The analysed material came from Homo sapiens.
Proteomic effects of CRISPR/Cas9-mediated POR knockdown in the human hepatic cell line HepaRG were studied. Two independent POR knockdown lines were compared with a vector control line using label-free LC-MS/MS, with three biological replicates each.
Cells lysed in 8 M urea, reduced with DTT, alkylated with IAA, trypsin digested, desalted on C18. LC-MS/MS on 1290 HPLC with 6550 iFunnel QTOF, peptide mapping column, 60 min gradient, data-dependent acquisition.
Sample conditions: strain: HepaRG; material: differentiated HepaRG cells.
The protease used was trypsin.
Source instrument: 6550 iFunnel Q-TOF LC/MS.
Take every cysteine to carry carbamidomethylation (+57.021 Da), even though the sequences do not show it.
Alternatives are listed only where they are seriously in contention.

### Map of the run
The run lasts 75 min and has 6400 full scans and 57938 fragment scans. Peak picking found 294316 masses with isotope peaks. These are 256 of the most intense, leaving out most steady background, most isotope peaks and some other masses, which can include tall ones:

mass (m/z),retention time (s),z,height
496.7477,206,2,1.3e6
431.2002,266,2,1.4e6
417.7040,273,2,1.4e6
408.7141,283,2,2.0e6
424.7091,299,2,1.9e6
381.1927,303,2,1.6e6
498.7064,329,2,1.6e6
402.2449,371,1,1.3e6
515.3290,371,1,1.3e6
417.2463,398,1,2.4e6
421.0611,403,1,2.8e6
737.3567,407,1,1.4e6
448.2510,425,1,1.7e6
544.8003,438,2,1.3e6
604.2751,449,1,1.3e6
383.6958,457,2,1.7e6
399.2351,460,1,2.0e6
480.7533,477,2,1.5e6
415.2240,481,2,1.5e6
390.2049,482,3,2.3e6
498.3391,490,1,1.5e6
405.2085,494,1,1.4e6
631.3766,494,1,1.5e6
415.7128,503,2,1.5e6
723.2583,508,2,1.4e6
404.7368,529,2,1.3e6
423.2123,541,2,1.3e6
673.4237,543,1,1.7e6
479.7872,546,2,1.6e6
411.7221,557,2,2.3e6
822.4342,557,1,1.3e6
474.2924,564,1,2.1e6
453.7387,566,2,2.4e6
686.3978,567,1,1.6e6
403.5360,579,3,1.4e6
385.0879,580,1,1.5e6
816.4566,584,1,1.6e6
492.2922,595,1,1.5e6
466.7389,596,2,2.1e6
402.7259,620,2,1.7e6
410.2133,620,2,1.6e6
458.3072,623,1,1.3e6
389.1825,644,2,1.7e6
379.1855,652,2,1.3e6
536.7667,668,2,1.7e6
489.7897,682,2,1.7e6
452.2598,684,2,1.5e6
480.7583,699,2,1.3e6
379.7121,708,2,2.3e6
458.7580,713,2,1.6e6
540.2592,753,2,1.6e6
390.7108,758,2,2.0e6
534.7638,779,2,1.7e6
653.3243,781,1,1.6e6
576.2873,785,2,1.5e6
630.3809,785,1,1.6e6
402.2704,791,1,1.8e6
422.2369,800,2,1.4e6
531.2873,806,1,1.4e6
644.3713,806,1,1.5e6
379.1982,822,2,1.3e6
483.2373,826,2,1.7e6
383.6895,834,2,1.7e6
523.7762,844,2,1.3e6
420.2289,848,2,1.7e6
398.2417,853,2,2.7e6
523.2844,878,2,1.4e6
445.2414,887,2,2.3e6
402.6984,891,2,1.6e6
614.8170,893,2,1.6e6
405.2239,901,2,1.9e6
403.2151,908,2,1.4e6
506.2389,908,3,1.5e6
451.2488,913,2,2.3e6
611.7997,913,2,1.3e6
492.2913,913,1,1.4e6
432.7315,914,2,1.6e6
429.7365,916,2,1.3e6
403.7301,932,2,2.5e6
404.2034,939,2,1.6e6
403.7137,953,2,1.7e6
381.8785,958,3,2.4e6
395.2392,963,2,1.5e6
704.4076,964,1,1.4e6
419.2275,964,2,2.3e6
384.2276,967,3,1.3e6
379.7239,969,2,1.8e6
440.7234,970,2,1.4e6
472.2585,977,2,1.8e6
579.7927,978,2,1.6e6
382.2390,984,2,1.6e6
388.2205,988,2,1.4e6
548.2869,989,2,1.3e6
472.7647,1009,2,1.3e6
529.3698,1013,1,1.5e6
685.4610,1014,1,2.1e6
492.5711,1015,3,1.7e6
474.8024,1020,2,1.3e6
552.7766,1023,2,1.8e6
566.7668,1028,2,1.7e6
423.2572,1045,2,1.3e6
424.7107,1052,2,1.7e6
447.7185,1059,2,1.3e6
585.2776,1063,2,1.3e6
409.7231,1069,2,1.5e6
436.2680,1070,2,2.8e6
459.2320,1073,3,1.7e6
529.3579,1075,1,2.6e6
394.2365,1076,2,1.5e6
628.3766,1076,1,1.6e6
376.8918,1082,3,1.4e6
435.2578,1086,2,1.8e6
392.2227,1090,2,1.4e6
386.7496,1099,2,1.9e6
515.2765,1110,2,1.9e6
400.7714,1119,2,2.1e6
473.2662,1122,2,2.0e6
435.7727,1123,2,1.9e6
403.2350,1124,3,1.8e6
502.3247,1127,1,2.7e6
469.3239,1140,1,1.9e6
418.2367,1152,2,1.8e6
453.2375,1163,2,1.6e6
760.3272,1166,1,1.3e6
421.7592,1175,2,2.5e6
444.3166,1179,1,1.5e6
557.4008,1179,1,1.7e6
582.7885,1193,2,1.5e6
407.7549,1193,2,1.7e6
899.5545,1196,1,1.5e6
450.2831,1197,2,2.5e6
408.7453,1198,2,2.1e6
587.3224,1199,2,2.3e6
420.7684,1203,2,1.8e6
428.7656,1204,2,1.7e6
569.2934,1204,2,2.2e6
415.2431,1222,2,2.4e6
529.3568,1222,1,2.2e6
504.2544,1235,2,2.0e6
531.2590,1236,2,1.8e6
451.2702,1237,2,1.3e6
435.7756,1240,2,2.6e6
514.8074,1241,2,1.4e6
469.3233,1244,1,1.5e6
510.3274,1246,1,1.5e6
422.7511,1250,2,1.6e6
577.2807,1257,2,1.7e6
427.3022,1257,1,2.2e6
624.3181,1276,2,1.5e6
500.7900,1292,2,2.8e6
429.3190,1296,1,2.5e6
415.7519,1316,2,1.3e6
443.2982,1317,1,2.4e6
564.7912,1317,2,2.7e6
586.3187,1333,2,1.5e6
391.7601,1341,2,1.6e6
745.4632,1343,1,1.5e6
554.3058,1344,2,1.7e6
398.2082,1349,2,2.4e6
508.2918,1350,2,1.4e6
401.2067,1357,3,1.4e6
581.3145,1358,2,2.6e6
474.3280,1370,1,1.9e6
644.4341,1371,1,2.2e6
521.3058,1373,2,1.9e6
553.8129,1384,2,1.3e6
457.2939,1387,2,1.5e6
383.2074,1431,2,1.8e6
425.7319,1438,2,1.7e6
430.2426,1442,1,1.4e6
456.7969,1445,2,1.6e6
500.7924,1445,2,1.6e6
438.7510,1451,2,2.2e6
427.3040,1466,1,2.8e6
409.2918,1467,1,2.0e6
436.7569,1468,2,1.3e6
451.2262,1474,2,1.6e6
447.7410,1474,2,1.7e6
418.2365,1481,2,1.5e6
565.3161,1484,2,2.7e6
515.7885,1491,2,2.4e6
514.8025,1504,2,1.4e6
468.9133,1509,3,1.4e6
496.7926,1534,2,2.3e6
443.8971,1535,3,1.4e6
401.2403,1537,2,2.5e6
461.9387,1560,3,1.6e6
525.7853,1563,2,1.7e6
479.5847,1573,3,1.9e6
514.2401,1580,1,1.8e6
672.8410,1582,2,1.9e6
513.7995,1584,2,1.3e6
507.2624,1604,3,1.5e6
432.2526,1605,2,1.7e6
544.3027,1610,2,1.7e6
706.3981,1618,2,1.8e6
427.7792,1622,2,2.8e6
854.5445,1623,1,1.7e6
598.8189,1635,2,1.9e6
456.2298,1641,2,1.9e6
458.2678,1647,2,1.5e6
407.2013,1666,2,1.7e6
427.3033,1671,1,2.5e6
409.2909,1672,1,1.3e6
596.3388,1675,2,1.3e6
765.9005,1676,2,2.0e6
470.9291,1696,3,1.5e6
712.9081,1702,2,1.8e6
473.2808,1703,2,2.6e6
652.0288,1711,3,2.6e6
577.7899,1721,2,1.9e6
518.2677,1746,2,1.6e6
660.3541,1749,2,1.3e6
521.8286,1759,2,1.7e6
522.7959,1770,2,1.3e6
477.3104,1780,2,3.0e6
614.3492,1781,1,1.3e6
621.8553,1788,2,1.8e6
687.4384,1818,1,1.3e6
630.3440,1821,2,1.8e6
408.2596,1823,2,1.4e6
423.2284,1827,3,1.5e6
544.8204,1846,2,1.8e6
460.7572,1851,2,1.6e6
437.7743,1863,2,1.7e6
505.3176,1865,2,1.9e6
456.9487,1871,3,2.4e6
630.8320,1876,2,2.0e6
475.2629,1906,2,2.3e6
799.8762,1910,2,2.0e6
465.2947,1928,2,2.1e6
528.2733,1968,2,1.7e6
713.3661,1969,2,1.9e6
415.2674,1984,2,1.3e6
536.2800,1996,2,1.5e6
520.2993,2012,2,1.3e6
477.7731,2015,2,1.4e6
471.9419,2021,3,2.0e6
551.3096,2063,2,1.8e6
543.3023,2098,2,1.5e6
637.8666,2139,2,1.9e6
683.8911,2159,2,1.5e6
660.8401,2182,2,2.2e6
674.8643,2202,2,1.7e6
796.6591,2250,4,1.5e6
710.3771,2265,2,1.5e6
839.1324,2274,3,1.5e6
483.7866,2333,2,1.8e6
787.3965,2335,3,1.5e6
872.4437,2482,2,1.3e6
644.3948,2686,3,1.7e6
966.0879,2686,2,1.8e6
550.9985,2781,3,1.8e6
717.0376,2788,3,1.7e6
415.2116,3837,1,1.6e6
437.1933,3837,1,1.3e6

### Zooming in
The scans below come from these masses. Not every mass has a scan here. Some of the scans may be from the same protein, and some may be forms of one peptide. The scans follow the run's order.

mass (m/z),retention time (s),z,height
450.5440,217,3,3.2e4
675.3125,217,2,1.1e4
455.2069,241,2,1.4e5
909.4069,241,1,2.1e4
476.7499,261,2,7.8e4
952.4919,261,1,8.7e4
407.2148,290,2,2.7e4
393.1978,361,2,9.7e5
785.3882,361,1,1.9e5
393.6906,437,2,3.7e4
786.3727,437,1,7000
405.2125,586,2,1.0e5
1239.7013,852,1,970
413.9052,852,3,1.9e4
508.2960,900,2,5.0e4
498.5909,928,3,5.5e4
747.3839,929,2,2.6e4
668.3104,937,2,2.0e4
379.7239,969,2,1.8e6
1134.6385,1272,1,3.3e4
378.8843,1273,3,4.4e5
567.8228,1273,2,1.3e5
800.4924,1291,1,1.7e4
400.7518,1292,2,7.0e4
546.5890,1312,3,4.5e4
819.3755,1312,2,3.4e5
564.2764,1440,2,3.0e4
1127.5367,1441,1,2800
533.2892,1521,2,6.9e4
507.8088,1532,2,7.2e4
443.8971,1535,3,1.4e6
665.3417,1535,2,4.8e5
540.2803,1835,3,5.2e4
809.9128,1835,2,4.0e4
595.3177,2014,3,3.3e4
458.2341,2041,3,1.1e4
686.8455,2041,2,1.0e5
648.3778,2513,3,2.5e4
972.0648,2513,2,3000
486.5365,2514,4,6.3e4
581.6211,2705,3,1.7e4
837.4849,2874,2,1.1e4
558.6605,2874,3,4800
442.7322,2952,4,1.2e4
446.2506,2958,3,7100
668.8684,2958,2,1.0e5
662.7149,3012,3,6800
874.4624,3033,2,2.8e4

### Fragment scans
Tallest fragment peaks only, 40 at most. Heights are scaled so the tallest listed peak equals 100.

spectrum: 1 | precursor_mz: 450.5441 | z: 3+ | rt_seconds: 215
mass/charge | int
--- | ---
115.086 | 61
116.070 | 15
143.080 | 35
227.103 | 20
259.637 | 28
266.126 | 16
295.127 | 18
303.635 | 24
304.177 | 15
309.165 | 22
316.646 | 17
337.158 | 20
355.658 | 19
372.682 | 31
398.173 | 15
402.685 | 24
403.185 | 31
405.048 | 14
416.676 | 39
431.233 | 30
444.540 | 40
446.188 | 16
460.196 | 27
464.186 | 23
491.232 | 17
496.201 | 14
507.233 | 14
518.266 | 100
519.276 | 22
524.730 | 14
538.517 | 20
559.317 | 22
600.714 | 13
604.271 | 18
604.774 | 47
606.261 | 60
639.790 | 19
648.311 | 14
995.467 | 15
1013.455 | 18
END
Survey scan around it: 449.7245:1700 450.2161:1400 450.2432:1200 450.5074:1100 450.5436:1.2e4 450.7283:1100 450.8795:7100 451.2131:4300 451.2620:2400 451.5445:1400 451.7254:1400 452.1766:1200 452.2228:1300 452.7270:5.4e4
Hits:
#1 AAGHPGDPESQQR (99%)
Marked peaks: 518.266 -> y4, 115.086 -> a2, 606.261 -> b7, 444.540 -> p-H2O 3+, 416.676 -> b9 2+, 143.080 -> b2, 403.185 -> y11 3+, 372.682 -> y6 2+, 431.233 -> y3, 259.637 -> y4 2+, 460.196 -> b10 2+, 303.635 -> b7 2+, 309.165 -> a4, 227.103 -> int(PE), 337.158 -> b4, 639.790 -> y12 2+, 604.271 -> y11 2+, 1013.455 -> y9, 491.232 -> b6, 496.201 -> int(PGDPE), 507.233 -> y9 2+

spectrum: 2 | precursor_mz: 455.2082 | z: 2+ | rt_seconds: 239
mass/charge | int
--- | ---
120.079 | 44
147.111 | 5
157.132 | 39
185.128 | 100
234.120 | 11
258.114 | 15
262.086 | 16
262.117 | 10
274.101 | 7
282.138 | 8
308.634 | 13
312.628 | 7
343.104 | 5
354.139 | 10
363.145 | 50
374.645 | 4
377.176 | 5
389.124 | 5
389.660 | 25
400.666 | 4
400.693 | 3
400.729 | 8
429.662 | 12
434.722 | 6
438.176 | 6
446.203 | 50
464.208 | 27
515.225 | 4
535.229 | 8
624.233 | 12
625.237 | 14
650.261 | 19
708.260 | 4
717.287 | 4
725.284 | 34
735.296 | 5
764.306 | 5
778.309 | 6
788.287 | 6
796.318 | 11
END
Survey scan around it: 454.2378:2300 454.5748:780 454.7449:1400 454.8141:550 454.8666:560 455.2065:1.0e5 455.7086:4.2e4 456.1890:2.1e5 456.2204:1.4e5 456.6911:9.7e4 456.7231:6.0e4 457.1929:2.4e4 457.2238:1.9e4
Hits:
#1 LATCSSDR (99%)
Marked peaks: 185.128 -> b2, 446.203 -> b4, 363.145 -> y6 2+, 157.132 -> a2, 725.284 -> y6, 464.208 -> y4, 389.660 -> y7-H2O 2+, 262.086 -> int(TC), 624.233 -> y5, 796.318 -> y7, 354.139 -> y6-H2O 2+, 778.309 -> y7-H2O, 377.176 -> y3, 735.296 -> b7, 717.287 -> b7-H2O, 515.225 -> b5-H2O, 708.260 -> y6-NH3

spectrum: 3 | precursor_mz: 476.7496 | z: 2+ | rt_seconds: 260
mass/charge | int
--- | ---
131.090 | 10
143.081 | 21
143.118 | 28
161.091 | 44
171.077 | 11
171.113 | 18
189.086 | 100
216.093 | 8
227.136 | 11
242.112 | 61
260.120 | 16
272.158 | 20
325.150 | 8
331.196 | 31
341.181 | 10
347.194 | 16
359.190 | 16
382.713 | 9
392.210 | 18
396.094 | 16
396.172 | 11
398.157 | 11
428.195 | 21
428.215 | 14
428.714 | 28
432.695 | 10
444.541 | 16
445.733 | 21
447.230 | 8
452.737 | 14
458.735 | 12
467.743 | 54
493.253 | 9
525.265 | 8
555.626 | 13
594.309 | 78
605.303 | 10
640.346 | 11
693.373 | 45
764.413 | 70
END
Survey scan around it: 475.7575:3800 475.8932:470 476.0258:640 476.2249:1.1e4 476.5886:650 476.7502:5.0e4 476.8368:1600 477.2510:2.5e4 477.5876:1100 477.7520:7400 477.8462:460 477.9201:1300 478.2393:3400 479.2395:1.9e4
Hits:
#1 STAVTTSSAK (99%)
Marked peaks: 189.086 -> b2, 594.309 -> y6, 764.413 -> y8, 242.112 -> b3-H2O, 467.743 -> p-H2O 2+, 693.373 -> y7, 161.091 -> a2, 331.196 -> a4, 143.118 -> int(AV-CO), 272.158 -> int(TAV), 171.113 -> int(AV), 392.210 -> y4, 260.120 -> b3, 359.190 -> b4, 347.194 -> y7 2+, 171.077 -> b2-H2O, 341.181 -> b4-H2O, 493.253 -> y5, 382.713 -> y8 2+

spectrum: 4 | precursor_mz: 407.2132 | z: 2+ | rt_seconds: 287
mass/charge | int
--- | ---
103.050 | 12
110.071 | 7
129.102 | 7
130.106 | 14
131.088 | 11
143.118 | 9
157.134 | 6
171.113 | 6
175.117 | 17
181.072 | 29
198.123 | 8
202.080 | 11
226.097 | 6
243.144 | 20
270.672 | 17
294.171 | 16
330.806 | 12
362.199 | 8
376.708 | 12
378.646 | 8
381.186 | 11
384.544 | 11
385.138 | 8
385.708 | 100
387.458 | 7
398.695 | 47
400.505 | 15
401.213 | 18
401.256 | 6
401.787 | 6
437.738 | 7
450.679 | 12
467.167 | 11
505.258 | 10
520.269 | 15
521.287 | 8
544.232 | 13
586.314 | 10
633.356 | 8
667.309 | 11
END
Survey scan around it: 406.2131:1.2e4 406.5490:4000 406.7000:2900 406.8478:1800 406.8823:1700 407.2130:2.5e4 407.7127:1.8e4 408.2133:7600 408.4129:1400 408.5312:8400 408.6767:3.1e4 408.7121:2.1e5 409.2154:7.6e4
Hits:
#1 [Carbamyl]-HLSASQK (85%)
#2 something else (15%)
Marked peaks: 398.695 -> p-NH3 2+, 181.072 -> b1, 520.269 -> y5, 667.309 -> b6, 381.186 -> b3, 633.356 -> y6, 362.199 -> y3, 110.071 -> imm H, 129.102 -> y1-H2O

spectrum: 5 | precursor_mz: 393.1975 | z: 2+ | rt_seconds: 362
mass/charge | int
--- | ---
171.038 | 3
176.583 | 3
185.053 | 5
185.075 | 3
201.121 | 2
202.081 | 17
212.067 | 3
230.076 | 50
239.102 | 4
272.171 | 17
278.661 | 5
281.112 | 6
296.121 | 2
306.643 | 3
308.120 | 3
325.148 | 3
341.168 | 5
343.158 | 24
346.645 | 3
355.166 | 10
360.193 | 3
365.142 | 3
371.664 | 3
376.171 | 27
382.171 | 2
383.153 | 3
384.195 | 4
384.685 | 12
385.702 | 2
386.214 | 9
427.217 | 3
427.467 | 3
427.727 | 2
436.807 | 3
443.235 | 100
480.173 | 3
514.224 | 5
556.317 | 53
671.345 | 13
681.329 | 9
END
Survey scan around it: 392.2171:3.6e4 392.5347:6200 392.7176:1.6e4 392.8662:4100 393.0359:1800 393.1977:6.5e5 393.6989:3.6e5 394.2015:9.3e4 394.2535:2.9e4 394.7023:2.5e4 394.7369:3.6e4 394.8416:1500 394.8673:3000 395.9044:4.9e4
Hits:
#1 NDLGNPR (99%)
Marked peaks: 443.235 -> y4, 556.317 -> y5, 230.076 -> b2, 343.158 -> b3, 202.081 -> a2, 272.171 -> y2, 671.345 -> y6, 384.685 -> p-NH3 2+, 386.214 -> y3, 514.224 -> b5, 278.661 -> y5 2+, 384.195 -> p-H2O 2+, 212.067 -> b2-H2O, 325.148 -> b3-H2O, 383.153 -> b4-NH3, 382.171 -> b4-H2O

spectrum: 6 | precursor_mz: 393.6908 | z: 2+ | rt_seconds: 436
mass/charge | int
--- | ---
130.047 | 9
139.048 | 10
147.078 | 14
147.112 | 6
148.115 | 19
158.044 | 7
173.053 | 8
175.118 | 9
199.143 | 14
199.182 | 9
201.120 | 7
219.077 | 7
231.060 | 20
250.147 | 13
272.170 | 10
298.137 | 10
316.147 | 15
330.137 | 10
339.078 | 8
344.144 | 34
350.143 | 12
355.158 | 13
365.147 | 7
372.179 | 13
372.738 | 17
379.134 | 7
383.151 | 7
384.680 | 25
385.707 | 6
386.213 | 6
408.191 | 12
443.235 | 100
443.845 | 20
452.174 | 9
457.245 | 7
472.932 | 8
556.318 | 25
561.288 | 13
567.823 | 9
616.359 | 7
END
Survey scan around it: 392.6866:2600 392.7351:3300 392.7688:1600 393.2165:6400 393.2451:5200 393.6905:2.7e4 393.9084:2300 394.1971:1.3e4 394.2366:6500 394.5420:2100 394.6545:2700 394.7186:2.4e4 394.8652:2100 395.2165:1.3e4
Against scan 5, this peptide measures about 0.99 Da heavier. Shared peaks include scan 5's y2, y3, y4 and y5. Shifted by that mass: that scan's b2 to 231.060, b3 to 344.144.
Hits:
#1 N[Deamidated]DLGNPR (98%)
Marked peaks: 443.235 -> y4, 344.144 -> b3, 384.680 -> p-H2O 2+, 556.318 -> y5, 231.060 -> b2, 316.147 -> a3, 272.170 -> y2, 175.118 -> y1, 383.151 -> b4-H2O, 386.213 -> y3

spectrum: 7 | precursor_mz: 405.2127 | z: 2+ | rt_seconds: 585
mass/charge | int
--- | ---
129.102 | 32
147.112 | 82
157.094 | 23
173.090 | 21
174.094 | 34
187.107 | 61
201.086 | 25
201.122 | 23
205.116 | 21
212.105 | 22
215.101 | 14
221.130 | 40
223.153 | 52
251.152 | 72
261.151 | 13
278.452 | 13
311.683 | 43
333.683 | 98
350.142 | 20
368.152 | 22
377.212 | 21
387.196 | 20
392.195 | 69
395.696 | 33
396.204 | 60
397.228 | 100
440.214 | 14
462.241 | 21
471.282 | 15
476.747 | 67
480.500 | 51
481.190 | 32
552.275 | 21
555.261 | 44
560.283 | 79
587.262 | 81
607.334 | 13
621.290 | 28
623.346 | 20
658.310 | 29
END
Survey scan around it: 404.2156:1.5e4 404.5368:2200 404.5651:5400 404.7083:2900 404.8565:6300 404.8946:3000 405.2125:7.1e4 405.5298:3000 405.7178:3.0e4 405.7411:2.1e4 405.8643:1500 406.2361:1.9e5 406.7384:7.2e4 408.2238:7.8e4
Hits: not identified

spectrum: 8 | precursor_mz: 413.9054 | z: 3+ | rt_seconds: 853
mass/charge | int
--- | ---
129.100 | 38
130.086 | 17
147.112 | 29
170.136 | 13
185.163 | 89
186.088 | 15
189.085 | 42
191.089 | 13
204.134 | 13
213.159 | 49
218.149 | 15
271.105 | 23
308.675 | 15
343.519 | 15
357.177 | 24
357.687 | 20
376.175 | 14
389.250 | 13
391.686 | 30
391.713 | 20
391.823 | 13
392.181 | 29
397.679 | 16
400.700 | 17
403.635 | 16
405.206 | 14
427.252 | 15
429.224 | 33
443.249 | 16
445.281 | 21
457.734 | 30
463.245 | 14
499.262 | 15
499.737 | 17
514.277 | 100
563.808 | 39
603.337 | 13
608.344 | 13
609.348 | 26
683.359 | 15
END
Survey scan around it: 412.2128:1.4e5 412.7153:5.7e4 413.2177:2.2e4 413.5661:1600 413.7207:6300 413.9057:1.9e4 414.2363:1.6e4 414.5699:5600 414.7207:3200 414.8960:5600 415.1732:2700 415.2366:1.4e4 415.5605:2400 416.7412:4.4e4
Hits:
#1 IVLGGTTVHNTK (99%)
Marked peaks: 514.277 -> y10 2+, 185.163 -> a2, 213.159 -> b2, 563.808 -> y11 2+, 129.100 -> y1-H2O, 429.224 -> y8 2+, 457.734 -> y9 2+, 147.112 -> y1, 391.713 -> y7-H2O 2+, 130.086 -> y1-NH3, 499.262 -> y4

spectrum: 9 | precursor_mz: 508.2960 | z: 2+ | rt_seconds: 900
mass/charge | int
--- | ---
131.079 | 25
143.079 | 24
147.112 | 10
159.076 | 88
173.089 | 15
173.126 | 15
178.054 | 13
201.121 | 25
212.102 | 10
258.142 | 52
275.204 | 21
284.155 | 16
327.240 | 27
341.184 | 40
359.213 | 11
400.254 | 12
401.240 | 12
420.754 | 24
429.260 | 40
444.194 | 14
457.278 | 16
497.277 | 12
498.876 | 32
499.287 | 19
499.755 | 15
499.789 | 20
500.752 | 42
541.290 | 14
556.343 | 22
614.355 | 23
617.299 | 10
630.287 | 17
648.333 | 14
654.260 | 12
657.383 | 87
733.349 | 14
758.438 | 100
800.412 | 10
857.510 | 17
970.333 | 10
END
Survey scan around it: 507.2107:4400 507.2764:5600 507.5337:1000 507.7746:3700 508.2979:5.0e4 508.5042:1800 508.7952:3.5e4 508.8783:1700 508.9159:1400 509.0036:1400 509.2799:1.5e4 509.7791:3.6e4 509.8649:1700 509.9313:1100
Hits:
#1 SAVTTVVNPK (90%)
Marked peaks: 758.438 -> y7, 159.076 -> b2, 657.383 -> y6, 258.142 -> b3, 429.260 -> y8 2+, 341.184 -> b4-H2O, 131.079 -> a2, 201.121 -> int(VT), 556.343 -> y5, 499.789 -> p-NH3 2+, 499.287 -> p-H2O 2+, 857.510 -> y8, 457.278 -> y4, 541.290 -> b6-H2O, 401.240 -> int(VTTV), 212.102 -> int(NP), 147.112 -> y1

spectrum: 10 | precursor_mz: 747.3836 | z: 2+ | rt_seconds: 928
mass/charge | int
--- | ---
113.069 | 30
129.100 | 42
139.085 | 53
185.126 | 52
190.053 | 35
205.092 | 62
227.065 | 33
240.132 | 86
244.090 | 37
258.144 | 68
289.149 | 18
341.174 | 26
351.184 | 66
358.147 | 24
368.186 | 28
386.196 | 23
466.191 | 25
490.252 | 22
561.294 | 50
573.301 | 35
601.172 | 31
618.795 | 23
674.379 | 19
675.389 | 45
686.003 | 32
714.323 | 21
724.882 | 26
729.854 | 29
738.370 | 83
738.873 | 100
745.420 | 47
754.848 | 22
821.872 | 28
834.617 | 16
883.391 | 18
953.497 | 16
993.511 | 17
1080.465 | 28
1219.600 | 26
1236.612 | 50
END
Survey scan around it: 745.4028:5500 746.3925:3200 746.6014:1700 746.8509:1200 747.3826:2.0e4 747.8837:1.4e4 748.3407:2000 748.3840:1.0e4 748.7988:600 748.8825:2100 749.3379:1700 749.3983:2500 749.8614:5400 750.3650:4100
Hits:
#1 EKQDTFALASQQK (99%)
Marked peaks: 738.873 -> p-NH3 2+, 240.132 -> b2-H2O, 738.370 -> p-H2O 2+, 258.144 -> b2, 1236.612 -> y11, 561.294 -> y5, 745.420 -> y7, 368.186 -> b3-H2O, 1219.600 -> b11, 386.196 -> b3, 490.252 -> y4, 674.379 -> y6, 993.511 -> y9

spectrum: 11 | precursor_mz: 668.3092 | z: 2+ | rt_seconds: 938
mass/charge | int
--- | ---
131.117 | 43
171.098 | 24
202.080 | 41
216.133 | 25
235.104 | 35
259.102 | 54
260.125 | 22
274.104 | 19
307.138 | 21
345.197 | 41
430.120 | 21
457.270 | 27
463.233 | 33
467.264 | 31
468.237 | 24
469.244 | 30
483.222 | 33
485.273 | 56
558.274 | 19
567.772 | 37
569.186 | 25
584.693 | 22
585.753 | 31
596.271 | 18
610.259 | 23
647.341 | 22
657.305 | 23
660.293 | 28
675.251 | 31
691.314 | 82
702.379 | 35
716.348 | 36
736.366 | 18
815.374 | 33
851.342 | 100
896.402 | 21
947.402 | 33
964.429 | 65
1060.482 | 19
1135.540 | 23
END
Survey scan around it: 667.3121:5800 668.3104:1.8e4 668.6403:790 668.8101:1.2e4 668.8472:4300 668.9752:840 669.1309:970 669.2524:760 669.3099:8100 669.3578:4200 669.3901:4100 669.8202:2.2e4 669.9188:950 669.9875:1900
Hits:
#1 SNGLICGGNGVCK (99%)
Marked peaks: 851.342 -> y8, 691.314 -> y7, 964.429 -> y9, 485.273 -> b5, 259.102 -> b3, 202.080 -> b2, 567.772 -> y11 2+, 463.233 -> y4, 947.402 -> y9-NH3, 467.264 -> b5-H2O, 468.237 -> b5-NH3, 307.138 -> y2, 1060.482 -> y10-NH3

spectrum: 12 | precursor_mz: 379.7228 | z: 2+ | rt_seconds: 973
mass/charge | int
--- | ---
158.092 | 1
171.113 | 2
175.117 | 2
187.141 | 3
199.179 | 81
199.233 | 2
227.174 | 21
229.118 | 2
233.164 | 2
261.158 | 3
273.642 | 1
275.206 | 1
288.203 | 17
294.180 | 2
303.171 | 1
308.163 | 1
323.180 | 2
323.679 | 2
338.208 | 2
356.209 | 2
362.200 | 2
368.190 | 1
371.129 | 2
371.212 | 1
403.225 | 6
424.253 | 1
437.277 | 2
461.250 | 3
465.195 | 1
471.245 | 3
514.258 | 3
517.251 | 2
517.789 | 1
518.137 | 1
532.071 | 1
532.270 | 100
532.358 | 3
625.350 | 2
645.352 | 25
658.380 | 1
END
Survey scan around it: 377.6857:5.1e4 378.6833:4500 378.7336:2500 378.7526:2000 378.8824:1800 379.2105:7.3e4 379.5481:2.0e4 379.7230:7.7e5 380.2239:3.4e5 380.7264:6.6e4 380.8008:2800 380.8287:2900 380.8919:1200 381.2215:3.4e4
Hits:
#1 LIPGSSGK (50%)
#2 something else (50%)
Marked peaks: 532.270 -> y6, 199.179 -> a2, 645.352 -> y7, 227.174 -> b2, 514.258 -> y6-H2O, 323.180 -> y7 2+, 371.212 -> p-NH3 2+

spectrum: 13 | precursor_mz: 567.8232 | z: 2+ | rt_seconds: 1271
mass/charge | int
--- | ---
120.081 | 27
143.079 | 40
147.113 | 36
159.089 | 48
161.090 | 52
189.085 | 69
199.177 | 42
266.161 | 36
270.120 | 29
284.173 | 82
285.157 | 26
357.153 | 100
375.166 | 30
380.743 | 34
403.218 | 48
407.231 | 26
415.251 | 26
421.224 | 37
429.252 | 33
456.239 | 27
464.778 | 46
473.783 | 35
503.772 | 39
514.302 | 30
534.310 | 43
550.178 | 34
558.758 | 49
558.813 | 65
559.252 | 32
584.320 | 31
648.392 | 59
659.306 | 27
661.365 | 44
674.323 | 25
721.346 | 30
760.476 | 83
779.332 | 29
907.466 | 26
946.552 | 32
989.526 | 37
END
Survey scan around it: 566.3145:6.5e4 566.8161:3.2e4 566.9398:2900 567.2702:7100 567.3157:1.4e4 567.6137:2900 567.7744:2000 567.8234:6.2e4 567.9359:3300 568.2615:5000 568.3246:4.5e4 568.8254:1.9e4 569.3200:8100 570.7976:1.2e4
Hits:
#1 STWLILHHK (99%)
Marked peaks: 357.153 -> b3-H2O, 760.476 -> y6, 284.173 -> y2, 189.085 -> b2, 558.813 -> p-H2O 2+, 161.090 -> a2, 403.218 -> y3-H2O, 159.089 -> imm W, 534.310 -> y4, 421.224 -> y3, 147.113 -> y1, 266.161 -> y2-H2O, 473.783 -> y7 2+, 380.743 -> y6 2+, 946.552 -> y7, 514.302 -> int(TWLI), 375.166 -> b3

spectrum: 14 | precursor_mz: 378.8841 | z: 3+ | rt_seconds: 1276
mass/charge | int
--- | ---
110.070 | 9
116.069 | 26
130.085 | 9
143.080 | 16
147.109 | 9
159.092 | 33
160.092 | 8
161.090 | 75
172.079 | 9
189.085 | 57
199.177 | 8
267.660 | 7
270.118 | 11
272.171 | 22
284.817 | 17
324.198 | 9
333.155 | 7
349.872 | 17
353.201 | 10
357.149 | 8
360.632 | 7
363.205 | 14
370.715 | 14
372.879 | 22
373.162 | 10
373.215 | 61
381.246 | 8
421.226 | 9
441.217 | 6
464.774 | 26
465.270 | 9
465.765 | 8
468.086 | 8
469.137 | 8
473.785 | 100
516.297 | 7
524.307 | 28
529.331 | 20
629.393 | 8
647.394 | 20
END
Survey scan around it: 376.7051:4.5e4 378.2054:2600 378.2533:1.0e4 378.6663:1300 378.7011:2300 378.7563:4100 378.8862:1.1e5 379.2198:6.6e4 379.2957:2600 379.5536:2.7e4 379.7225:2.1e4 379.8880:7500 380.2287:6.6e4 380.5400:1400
The same neutral mass as scan 13, at another charge and at about the same time. Shared peaks include scan 13's b2, y1, y3 and y7 2+.
Hits:
#1 STWLILHHK (99%)
Marked peaks: 473.785 -> y7 2+, 161.090 -> a2, 373.215 -> p-NH3 3+, 189.085 -> b2, 159.092 -> imm W, 524.307 -> y8 2+, 372.879 -> p-H2O 3+, 647.394 -> y5, 349.872 -> y8 3+, 130.085 -> y1-NH3, 421.226 -> y3, 110.070 -> imm H, 465.270 -> y7-NH3 2+, 324.198 -> y5 2+, 147.109 -> y1, 357.149 -> b3-H2O, 267.660 -> y4 2+, 516.297 -> y4-H2O

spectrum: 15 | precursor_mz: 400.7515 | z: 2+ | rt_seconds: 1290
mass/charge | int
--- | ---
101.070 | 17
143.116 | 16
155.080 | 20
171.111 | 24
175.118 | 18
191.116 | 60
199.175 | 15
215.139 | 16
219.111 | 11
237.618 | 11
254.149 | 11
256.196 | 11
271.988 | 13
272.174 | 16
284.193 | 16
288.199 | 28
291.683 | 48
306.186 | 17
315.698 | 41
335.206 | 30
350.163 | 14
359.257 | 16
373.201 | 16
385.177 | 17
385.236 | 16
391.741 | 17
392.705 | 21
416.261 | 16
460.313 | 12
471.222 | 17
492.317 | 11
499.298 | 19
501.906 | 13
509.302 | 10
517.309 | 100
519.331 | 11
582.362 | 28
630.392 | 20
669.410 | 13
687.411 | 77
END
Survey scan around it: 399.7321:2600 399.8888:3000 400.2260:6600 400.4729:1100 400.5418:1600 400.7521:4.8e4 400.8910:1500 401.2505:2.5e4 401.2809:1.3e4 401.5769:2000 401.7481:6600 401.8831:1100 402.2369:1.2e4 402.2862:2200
Hits:
#1 LGITQLR (99%)
Marked peaks: 517.309 -> y4, 687.411 -> y6, 315.698 -> y5 2+, 335.206 -> y6-H2O 2+, 288.199 -> y2, 171.111 -> b2, 630.392 -> y5, 499.298 -> y4-H2O, 175.118 -> y1, 101.070 -> imm Q, 391.741 -> p-H2O 2+, 215.139 -> int(IT), 416.261 -> y3, 385.236 -> b4, 143.116 -> a2, 284.193 -> b3, 669.410 -> y6-H2O, 256.196 -> a3

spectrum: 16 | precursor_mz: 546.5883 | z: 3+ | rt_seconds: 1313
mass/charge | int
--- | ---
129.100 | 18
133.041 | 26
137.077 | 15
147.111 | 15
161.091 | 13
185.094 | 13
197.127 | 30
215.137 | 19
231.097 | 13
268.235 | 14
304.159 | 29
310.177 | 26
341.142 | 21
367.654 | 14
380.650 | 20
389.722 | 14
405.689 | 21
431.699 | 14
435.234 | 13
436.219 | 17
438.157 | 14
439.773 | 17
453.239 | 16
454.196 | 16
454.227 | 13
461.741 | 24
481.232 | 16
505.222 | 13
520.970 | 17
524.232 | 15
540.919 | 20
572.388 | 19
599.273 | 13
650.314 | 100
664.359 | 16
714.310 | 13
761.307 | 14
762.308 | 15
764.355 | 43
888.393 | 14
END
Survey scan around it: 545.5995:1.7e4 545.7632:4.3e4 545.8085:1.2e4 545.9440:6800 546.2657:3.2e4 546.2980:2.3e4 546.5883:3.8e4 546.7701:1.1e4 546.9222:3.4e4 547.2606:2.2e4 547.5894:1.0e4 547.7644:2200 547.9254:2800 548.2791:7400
Hits:
#1 ELGATECINPQDYK (90%)
Marked peaks: 650.314 -> y5, 764.355 -> y6, 133.041 -> imm C(cam), 310.177 -> y2, 341.142 -> int(PQD), 540.919 -> p-NH3 3+, 215.137 -> a2, 147.111 -> y1, 761.307 -> b7, 454.227 -> b5-H2O

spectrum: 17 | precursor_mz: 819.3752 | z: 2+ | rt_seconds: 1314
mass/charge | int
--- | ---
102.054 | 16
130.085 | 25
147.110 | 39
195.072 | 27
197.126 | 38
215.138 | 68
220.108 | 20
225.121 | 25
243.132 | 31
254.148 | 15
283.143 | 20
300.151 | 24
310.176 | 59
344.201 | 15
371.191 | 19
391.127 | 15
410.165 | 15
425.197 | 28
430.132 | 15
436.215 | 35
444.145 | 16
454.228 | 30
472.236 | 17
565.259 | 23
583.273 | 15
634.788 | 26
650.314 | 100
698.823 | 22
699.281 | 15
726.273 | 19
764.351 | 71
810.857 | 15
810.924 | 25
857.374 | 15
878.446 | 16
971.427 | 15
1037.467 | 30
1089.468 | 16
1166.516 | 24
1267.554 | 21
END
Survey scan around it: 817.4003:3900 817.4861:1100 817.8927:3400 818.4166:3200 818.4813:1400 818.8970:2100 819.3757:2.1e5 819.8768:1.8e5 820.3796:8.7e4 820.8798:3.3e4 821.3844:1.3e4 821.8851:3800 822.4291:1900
Same neutral mass as scan 16, at another charge and at about the same time. Recurring here: scan 16's y1, y2, y5 and y6.
Hits:
#1 ELGATECINPQDYK (99%)
Marked peaks: 650.314 -> y5, 764.351 -> y6, 215.138 -> a2, 310.176 -> y2, 147.110 -> y1, 243.132 -> b2, 1037.467 -> y8, 454.228 -> b5-H2O, 425.197 -> y3, 225.121 -> b2-H2O, 130.085 -> y1-NH3, 300.151 -> b3, 1166.516 -> y9, 1267.554 -> y10, 371.191 -> b4, 472.236 -> b5, 102.054 -> a1, 583.273 -> b6-H2O, 391.127 -> int(TEC), 810.857 -> p-NH3 2+, 971.427 -> b9-NH3

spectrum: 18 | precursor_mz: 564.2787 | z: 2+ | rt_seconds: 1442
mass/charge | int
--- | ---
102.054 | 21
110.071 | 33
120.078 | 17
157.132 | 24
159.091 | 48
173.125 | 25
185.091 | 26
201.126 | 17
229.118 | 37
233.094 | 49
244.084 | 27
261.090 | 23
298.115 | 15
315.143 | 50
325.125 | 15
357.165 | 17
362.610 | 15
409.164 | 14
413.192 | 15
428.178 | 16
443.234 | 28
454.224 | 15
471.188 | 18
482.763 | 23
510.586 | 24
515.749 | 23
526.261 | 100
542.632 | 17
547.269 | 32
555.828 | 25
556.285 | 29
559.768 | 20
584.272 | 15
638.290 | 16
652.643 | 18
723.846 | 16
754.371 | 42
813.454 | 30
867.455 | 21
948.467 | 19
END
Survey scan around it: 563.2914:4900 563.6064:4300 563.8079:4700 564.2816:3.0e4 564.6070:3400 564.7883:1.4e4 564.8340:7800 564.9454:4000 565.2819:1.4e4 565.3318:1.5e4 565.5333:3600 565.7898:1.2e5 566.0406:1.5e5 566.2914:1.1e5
Hits:
#1 EMIDIYSTR (90%)
Marked peaks: 526.261 -> y4, 233.094 -> a2, 754.371 -> y6, 261.090 -> b2, 102.054 -> a1, 867.455 -> y7, 471.188 -> b4-H2O, 584.272 -> b5-H2O

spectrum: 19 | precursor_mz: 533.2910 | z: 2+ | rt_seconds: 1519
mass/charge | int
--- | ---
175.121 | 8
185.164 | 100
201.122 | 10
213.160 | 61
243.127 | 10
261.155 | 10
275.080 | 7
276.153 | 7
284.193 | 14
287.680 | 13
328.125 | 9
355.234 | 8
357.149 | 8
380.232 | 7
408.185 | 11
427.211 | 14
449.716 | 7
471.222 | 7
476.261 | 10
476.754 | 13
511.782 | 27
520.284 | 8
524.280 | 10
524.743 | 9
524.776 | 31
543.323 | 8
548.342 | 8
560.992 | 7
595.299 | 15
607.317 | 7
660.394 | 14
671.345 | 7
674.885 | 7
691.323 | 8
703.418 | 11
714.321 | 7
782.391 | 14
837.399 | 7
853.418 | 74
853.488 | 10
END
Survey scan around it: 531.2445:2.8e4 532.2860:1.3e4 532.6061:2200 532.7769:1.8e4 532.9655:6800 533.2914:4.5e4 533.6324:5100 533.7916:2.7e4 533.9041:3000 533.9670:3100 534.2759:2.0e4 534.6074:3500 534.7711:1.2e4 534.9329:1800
Hits:
#1 LVADFMAK[Carbamyl]K (50%)
#2 LVADFMAKK[Carbamyl] (35%)
#3 something else (15%)
These differ only in where the modification sits.
Marked peaks (top candidate): 185.164 -> a2, 853.418 -> y7, 213.160 -> b2, 524.776 -> p-NH3 2+, 427.211 -> y7 2+, 284.193 -> b3, 782.391 -> y6, 476.754 -> y8 2+, 524.280 -> p-H2O 2+, 520.284 -> y4

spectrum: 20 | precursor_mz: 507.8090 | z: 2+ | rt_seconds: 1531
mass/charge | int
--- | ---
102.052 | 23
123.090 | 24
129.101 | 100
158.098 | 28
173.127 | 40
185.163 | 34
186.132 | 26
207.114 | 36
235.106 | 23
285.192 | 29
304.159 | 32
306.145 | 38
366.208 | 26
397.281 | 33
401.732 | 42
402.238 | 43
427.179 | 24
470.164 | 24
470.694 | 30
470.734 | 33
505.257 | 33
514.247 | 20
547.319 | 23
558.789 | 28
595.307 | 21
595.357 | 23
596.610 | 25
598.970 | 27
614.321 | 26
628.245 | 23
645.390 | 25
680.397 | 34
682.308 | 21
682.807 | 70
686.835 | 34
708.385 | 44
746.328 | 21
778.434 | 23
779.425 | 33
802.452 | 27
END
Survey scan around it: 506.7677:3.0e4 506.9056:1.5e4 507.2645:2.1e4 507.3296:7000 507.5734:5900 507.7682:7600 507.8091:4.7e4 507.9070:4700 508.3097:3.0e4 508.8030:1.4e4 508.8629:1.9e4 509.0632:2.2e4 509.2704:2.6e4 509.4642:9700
Hits: unidentified

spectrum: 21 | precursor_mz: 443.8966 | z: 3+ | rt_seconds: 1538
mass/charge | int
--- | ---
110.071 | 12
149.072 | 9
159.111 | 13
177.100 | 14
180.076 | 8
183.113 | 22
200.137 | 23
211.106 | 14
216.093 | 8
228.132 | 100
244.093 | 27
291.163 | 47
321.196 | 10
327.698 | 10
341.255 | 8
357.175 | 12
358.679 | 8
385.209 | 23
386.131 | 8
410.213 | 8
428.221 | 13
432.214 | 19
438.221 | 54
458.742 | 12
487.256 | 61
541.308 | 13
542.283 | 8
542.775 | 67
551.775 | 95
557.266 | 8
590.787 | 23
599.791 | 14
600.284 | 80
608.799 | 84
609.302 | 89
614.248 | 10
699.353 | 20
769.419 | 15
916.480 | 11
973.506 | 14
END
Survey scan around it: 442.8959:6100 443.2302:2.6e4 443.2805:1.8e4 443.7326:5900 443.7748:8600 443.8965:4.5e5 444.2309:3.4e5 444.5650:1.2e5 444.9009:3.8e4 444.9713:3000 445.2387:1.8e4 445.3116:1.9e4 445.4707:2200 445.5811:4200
Hits:
#1 INEGFDLLHSGK (99%)
Marked peaks: 228.132 -> b2, 551.775 -> y10 2+, 609.302 -> y11 2+ 13C, 608.799 -> y11 2+, 600.284 -> y11-NH3 2+, 542.775 -> y10-H2O 2+, 487.256 -> y9 2+, 438.221 -> p-NH3 3+, 291.163 -> y3, 244.093 -> int(NE), 200.137 -> a2, 385.209 -> y7 2+, 769.419 -> y7, 973.506 -> y9, 211.106 -> b2-NH3, 599.791 -> y11-H2O 2+, 428.221 -> y4, 541.308 -> y5, 110.071 -> imm H, 357.175 -> b3, 458.742 -> y8 2+, 916.480 -> y8, 327.698 -> y6 2+, 410.213 -> y4-H2O

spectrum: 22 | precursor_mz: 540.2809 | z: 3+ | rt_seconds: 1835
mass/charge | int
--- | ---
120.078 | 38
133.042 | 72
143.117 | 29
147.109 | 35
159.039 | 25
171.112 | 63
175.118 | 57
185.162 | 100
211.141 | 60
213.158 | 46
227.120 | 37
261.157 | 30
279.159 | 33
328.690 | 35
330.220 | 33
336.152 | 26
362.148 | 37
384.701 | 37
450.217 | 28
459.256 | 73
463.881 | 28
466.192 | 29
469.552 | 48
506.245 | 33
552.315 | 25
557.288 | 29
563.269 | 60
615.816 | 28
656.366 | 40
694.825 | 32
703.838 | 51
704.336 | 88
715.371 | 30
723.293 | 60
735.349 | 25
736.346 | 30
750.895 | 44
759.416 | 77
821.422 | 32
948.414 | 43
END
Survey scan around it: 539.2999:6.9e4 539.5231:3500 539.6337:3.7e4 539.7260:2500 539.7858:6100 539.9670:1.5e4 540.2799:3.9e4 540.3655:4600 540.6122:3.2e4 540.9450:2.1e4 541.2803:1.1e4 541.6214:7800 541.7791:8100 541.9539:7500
Hits:
#1 VIPLFTPQCGK[Carbamyl]CR (90%)
Marked peaks: 185.162 -> a2, 459.256 -> int(PLFT), 133.042 -> imm C(cam), 563.269 -> y4, 723.293 -> y5, 175.118 -> y1, 703.838 -> y11 2+, 213.158 -> b2, 948.414 -> y7, 120.078 -> imm F, 362.148 -> y5 2+, 506.245 -> y3, 694.825 -> y11-H2O 2+, 466.192 -> y7-NH3 2+

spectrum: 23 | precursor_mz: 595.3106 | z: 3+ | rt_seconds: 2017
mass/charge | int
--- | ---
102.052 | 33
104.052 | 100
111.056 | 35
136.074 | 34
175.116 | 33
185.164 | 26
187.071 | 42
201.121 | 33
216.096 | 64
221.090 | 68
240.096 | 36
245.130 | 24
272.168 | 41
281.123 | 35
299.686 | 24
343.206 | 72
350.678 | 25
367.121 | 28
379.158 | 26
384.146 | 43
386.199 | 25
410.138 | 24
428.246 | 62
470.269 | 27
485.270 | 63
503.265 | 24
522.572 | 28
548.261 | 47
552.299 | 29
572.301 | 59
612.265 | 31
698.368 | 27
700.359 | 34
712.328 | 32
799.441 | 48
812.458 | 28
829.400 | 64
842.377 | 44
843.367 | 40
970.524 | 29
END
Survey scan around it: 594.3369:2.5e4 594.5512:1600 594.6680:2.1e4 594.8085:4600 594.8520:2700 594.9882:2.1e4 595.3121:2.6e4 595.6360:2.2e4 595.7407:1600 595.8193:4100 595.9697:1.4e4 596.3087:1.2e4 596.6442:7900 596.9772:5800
Hits: unknown

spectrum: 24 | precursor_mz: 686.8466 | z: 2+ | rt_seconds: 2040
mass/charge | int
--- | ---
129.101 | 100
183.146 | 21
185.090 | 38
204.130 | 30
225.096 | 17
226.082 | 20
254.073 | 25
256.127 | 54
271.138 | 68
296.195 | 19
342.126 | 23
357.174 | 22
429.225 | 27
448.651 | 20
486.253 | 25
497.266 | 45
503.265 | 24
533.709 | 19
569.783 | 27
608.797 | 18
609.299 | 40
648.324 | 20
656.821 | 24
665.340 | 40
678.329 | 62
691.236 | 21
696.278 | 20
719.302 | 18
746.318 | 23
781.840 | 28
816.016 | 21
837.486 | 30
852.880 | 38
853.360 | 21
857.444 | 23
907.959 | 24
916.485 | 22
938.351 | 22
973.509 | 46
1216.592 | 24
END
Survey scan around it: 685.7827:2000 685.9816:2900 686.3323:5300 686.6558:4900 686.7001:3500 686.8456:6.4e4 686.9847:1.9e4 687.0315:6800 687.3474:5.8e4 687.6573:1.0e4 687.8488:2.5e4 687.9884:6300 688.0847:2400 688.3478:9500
Compared with scan 21, this peptide measures about 43.01 Da heavier. Shared peaks include that scan's y8, y9 and y11 2+. Moved by the same mass: scan 21's b2 to 271.138.
Hits:
#1 [Carbamyl]-INEGFDLLHSGK (85%)
#2 something else (15%)
Marked peaks: 129.101 -> a1, 271.138 -> b2, 678.329 -> p-NH3 2+, 973.509 -> y9, 204.130 -> y2, 1216.592 -> y11, 916.485 -> y8, 719.302 -> b6, 608.797 -> y11 2+

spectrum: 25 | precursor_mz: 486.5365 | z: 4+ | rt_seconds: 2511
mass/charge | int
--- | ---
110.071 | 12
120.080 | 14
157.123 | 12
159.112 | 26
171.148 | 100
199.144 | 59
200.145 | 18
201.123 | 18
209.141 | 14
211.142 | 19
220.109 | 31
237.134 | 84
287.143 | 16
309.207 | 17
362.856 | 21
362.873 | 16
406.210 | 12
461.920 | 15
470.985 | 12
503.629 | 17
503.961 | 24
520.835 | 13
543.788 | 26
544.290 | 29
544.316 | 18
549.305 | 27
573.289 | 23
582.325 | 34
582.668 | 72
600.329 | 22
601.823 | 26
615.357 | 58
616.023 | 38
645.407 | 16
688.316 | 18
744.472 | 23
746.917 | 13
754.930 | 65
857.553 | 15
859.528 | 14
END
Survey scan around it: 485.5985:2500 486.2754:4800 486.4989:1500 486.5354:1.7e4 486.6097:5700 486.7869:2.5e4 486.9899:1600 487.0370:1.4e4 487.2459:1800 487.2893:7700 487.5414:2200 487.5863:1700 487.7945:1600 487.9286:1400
Hits:
#1 VVVHPLVLLSVVDHFNR (99%)
Marked peaks: 171.148 -> a2, 237.134 -> int(VH), 754.930 -> y13 2+, 199.144 -> b2, 615.357 -> y16 3+, 582.325 -> y15 3+, 544.290 -> y9 2+ 13C, 549.305 -> y14 3+, 543.788 -> y9 2+, 503.961 -> y13 3+ 13C, 744.472 -> b7, 573.289 -> y4, 600.329 -> y10 2+, 362.856 -> y9 3+, 211.142 -> int(PL), 688.316 -> y5, 200.145 -> b2 13C, 201.123 -> int(LS), 503.629 -> y13 3+, 645.407 -> b6, 287.143 -> y4 2+, 857.553 -> b8, 209.141 -> int(VH-CO), 120.080 -> imm F, 110.071 -> imm H

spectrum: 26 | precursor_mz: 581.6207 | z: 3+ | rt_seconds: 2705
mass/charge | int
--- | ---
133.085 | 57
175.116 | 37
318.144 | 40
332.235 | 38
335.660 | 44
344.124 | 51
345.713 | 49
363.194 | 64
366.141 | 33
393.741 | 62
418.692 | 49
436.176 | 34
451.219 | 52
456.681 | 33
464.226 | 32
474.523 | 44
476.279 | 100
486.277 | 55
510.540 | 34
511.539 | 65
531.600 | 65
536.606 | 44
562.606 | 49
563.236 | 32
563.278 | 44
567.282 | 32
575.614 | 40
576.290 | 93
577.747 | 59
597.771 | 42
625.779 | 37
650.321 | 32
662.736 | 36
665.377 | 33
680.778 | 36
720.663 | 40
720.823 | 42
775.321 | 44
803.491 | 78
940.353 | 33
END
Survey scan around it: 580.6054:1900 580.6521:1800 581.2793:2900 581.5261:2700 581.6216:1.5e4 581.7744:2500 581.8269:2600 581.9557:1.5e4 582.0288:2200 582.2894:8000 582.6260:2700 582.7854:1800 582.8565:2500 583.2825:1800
Hits:
#1 GLGTDEESILTLLTSR, carrying a calcium ion in place of two protons (+37.947 Da) at an undetermined site (40%)
#2 something else (60%)
Marked peaks: 476.279 -> y4, 803.491 -> y7, 363.194 -> y3, 393.741 -> y7-NH3 2+, 562.606 -> y15 3+, 345.713 -> y6 2+, 575.614 -> p-H2O 3+, 175.116 -> y1, 940.353 -> b9, 650.321 -> y11 2+

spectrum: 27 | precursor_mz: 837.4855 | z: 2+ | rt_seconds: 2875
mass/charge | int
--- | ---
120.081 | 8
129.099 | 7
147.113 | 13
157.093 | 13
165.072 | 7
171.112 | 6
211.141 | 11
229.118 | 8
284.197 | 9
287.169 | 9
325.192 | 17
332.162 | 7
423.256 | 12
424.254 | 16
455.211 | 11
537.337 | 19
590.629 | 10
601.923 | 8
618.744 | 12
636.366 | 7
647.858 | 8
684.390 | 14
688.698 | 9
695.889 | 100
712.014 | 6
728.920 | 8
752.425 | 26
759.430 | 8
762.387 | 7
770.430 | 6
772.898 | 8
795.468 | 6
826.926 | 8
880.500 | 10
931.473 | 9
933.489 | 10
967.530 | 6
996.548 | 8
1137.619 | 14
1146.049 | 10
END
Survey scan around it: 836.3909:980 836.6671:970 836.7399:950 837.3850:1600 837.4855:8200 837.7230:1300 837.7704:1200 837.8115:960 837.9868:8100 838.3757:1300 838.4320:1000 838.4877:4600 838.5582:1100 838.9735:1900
Hits:
#1 VALPGVAVSMLNVYLK (99%)
Marked peaks: 695.889 -> y13 2+, 752.425 -> y14 2+, 537.337 -> b6, 424.254 -> int(PGVAV), 1137.619 -> y10, 147.113 -> y1, 423.256 -> y3, 211.141 -> int(LP), 880.500 -> y7, 284.197 -> b3, 332.162 -> int(SML), 636.366 -> y5, 171.112 -> b2, 967.530 -> y8

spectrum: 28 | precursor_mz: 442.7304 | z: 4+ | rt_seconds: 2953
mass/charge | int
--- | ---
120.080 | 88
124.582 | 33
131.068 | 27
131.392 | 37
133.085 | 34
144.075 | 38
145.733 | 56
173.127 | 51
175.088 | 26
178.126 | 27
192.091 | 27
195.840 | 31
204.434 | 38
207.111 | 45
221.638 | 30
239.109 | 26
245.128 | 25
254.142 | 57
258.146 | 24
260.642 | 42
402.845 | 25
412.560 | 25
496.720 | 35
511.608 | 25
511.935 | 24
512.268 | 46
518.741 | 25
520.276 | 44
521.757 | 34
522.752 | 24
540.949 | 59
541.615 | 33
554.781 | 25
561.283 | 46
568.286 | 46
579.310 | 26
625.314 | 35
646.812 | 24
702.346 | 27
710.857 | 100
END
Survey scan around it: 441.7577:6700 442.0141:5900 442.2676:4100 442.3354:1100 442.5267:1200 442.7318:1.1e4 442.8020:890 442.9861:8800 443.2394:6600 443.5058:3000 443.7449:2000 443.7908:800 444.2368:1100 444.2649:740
Hits: no reliable match

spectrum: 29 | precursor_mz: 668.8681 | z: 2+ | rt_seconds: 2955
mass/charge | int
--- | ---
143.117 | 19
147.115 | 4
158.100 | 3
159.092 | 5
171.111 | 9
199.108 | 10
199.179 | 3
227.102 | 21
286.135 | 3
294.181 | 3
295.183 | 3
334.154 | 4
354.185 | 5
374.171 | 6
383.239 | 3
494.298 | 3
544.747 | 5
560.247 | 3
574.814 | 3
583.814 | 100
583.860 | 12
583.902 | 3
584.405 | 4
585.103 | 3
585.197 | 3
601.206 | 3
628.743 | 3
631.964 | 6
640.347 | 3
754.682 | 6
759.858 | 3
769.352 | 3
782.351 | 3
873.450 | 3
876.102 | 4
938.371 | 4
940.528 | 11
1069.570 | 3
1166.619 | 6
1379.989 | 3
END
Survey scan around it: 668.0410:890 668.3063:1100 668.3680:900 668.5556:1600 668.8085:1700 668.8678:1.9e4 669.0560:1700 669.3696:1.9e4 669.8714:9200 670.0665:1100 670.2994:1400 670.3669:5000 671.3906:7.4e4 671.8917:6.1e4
Hits:
#1 GIPEFWLTVFK (99%)
Marked peaks: 583.814 -> y9 2+, 227.102 -> int(PE), 143.117 -> a2, 940.528 -> y7, 199.108 -> int(PE-CO), 171.111 -> b2, 1166.619 -> y9, 374.171 -> int(PEF), 159.092 -> imm W, 334.154 -> int(FW), 147.115 -> y1, 560.247 -> int(PEFW), 1069.570 -> y8, 294.181 -> y2, 640.347 -> y10 2+, 494.298 -> y4, 574.814 -> y9-H2O 2+

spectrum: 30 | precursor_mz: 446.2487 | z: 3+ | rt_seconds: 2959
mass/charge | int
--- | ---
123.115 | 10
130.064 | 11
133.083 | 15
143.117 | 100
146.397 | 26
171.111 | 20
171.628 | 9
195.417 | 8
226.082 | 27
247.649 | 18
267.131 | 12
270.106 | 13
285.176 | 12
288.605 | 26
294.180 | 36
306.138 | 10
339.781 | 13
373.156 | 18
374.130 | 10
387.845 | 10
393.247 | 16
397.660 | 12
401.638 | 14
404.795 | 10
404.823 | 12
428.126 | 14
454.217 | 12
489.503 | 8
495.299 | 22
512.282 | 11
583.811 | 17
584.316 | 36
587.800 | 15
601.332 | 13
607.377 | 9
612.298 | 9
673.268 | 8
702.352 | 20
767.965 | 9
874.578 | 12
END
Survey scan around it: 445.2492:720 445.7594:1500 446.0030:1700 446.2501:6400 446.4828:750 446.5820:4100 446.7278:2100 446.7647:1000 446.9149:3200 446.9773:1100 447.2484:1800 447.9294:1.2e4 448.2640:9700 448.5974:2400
Same neutral mass as scan 29, at another charge and at about the same time. Recurring here: scan 29's b2, y2 and y9 2+.
Hits:
#1 GIPEFWLTVFK (99%)
Marked peaks: 143.117 -> a2, 294.180 -> y2, 171.111 -> b2, 247.649 -> y4 2+, 583.811 -> y9 2+, 393.247 -> y3, 607.377 -> y5

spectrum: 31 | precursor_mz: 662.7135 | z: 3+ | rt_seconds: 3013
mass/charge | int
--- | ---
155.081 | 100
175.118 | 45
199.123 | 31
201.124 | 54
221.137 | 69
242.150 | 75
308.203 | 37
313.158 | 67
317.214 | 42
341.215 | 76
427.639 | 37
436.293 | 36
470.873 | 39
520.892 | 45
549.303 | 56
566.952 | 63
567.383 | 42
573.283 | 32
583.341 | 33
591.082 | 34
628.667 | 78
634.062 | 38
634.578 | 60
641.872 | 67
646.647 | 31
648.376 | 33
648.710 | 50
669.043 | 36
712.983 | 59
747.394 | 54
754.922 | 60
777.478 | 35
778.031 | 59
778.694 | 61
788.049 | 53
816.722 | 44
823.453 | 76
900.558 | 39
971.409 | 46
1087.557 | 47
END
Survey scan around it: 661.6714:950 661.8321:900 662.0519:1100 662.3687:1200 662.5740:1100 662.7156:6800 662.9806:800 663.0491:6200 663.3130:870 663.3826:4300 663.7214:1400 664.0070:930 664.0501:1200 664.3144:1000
Hits:
#1 [Carbamyl]-VVVHPLVLLSVVDHFNR (40%)
#2 something else (60%)
Marked peaks: 823.453 -> y14 2+, 341.215 -> b3, 242.150 -> b2, 754.922 -> y13 2+, 549.303 -> y14 3+, 175.118 -> y1, 900.558 -> b8, 573.283 -> y4

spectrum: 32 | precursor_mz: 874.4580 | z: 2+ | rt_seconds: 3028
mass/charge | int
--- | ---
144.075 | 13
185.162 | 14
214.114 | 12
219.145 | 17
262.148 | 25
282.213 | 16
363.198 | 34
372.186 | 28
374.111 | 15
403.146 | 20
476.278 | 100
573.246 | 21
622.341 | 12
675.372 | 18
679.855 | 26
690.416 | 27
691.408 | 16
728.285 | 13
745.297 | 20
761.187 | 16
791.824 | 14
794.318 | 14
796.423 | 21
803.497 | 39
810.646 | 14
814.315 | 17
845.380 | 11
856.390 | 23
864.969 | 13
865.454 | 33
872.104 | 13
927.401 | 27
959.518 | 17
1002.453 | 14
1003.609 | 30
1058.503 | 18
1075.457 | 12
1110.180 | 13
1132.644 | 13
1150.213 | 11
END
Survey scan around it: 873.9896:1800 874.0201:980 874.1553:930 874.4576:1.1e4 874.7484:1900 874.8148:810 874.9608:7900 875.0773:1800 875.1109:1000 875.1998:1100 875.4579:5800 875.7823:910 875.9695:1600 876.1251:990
Hits:
#1 [Carbamyl]-GLGTDEESILTLLTSR (85%)
#2 something else (15%)
Marked peaks: 476.278 -> y4, 803.497 -> y7, 363.198 -> y3, 865.454 -> p-H2O 2+, 1003.609 -> y9, 372.186 -> b4, 927.401 -> b9-H2O, 690.416 -> y6, 679.855 -> y12-H2O 2+, 262.148 -> y2, 745.297 -> b7, 403.146 -> int(GTDE), 1058.503 -> b10, 814.315 -> b8-H2O, 1132.644 -> y10, 622.341 -> y11-H2O 2+, 214.114 -> b2

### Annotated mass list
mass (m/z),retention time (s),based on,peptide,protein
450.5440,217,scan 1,AAGHPGDPESQQR,TLN1
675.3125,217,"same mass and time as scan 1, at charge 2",AAGHPGDPESQQR,TLN1
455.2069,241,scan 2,LATCSSDR,SEC13
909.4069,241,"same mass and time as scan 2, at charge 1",LATCSSDR,SEC13
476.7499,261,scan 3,STAVTTSSAK,RALY
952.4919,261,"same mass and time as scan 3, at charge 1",STAVTTSSAK,RALY
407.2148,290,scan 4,[Carbamyl]-HLSASQK,COX4I1
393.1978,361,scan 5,NDLGNPR,ADH1B (or a close relative)
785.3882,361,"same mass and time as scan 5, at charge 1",NDLGNPR,ADH1B (or a close relative)
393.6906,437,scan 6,N[Deamidated]DLGNPR,ADH1B (or a close relative)
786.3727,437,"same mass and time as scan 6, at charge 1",N[Deamidated]DLGNPR,ADH1B (or a close relative)
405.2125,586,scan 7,unknown,-
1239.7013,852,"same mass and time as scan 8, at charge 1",IVLGGTTVHNTK,VPS45
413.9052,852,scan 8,IVLGGTTVHNTK,VPS45
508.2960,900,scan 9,SAVTTVVNPK,ITGB1
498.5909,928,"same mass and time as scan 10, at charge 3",EKQDTFALASQQK,ACAA1
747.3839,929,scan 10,EKQDTFALASQQK,ACAA1
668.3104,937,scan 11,SNGLICGGNGVCK,ITGB1
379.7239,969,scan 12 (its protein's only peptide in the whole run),LIPGSSGK (only a guess),"GPRIN1, if the peptide is right (rests on one peptide)"
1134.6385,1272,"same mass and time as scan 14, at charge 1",STWLILHHK,CYB5A
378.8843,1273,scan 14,STWLILHHK,CYB5A
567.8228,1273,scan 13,STWLILHHK,CYB5A
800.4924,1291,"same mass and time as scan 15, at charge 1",LGITQLR,FARSA
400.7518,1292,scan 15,LGITQLR,FARSA
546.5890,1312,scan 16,ELGATECINPQDYK,ADH1B (or a close relative)
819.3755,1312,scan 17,ELGATECINPQDYK,ADH1B (or a close relative)
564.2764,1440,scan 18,EMIDIYSTR,PSMD3
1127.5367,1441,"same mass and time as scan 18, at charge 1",EMIDIYSTR,PSMD3
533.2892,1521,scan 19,LVADFMAK[Carbamyl]K (site uncertain),ADH1B (or a close relative)
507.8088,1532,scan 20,unknown,-
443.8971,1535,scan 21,INEGFDLLHSGK,ADH1B (or a close relative)
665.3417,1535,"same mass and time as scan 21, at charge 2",INEGFDLLHSGK,ADH1B (or a close relative)
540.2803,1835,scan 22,VIPLFTPQCGK[Carbamyl]CR,ADH1B (or a close relative)
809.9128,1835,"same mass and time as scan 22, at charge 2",VIPLFTPQCGK[Carbamyl]CR,ADH1B (or a close relative)
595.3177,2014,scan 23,unknown,-
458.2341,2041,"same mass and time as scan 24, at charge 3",[Carbamyl]-INEGFDLLHSGK,ADH1B (or a close relative)
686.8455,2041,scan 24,[Carbamyl]-INEGFDLLHSGK,ADH1B (or a close relative)
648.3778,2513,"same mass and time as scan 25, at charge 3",VVVHPLVLLSVVDHFNR,PSMD7
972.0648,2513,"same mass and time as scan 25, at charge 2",VVVHPLVLLSVVDHFNR,PSMD7
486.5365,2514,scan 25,VVVHPLVLLSVVDHFNR,PSMD7
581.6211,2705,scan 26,"GLGTDEESILTLLTSR and a calcium ion in place of two protons (+37.947 Da), position not fixed by the fragments (only a guess)","ANXA5, if the peptide is right"
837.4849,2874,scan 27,VALPGVAVSMLNVYLK,COX6A1
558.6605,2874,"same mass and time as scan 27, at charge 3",VALPGVAVSMLNVYLK,COX6A1
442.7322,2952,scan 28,unknown,-
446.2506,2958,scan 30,GIPEFWLTVFK,NAP1L1
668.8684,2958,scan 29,GIPEFWLTVFK,NAP1L1
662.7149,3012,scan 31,[Carbamyl]-VVVHPLVLLSVVDHFNR (only a guess),"PSMD7, if the peptide is right"
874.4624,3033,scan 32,[Carbamyl]-GLGTDEESILTLLTSR,ANXA5

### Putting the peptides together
- Scans 5, 6, 16, 17, 19, 21, 22 and 24: 5 peptides of All-trans-retinol dehydrogenase [NAD(+)] ADH1B (ADH1B, P00325). These scans cover residues 90-102, 115-121, 235-248, 332-340 and 356-367 of its 375 residues. Each could also come from a close relative.
- Scans 9 and 11: 2 peptides of Integrin beta-1 (ITGB1, P05556). These scans cover residues 563-575 and 785-794 of its 798 residues.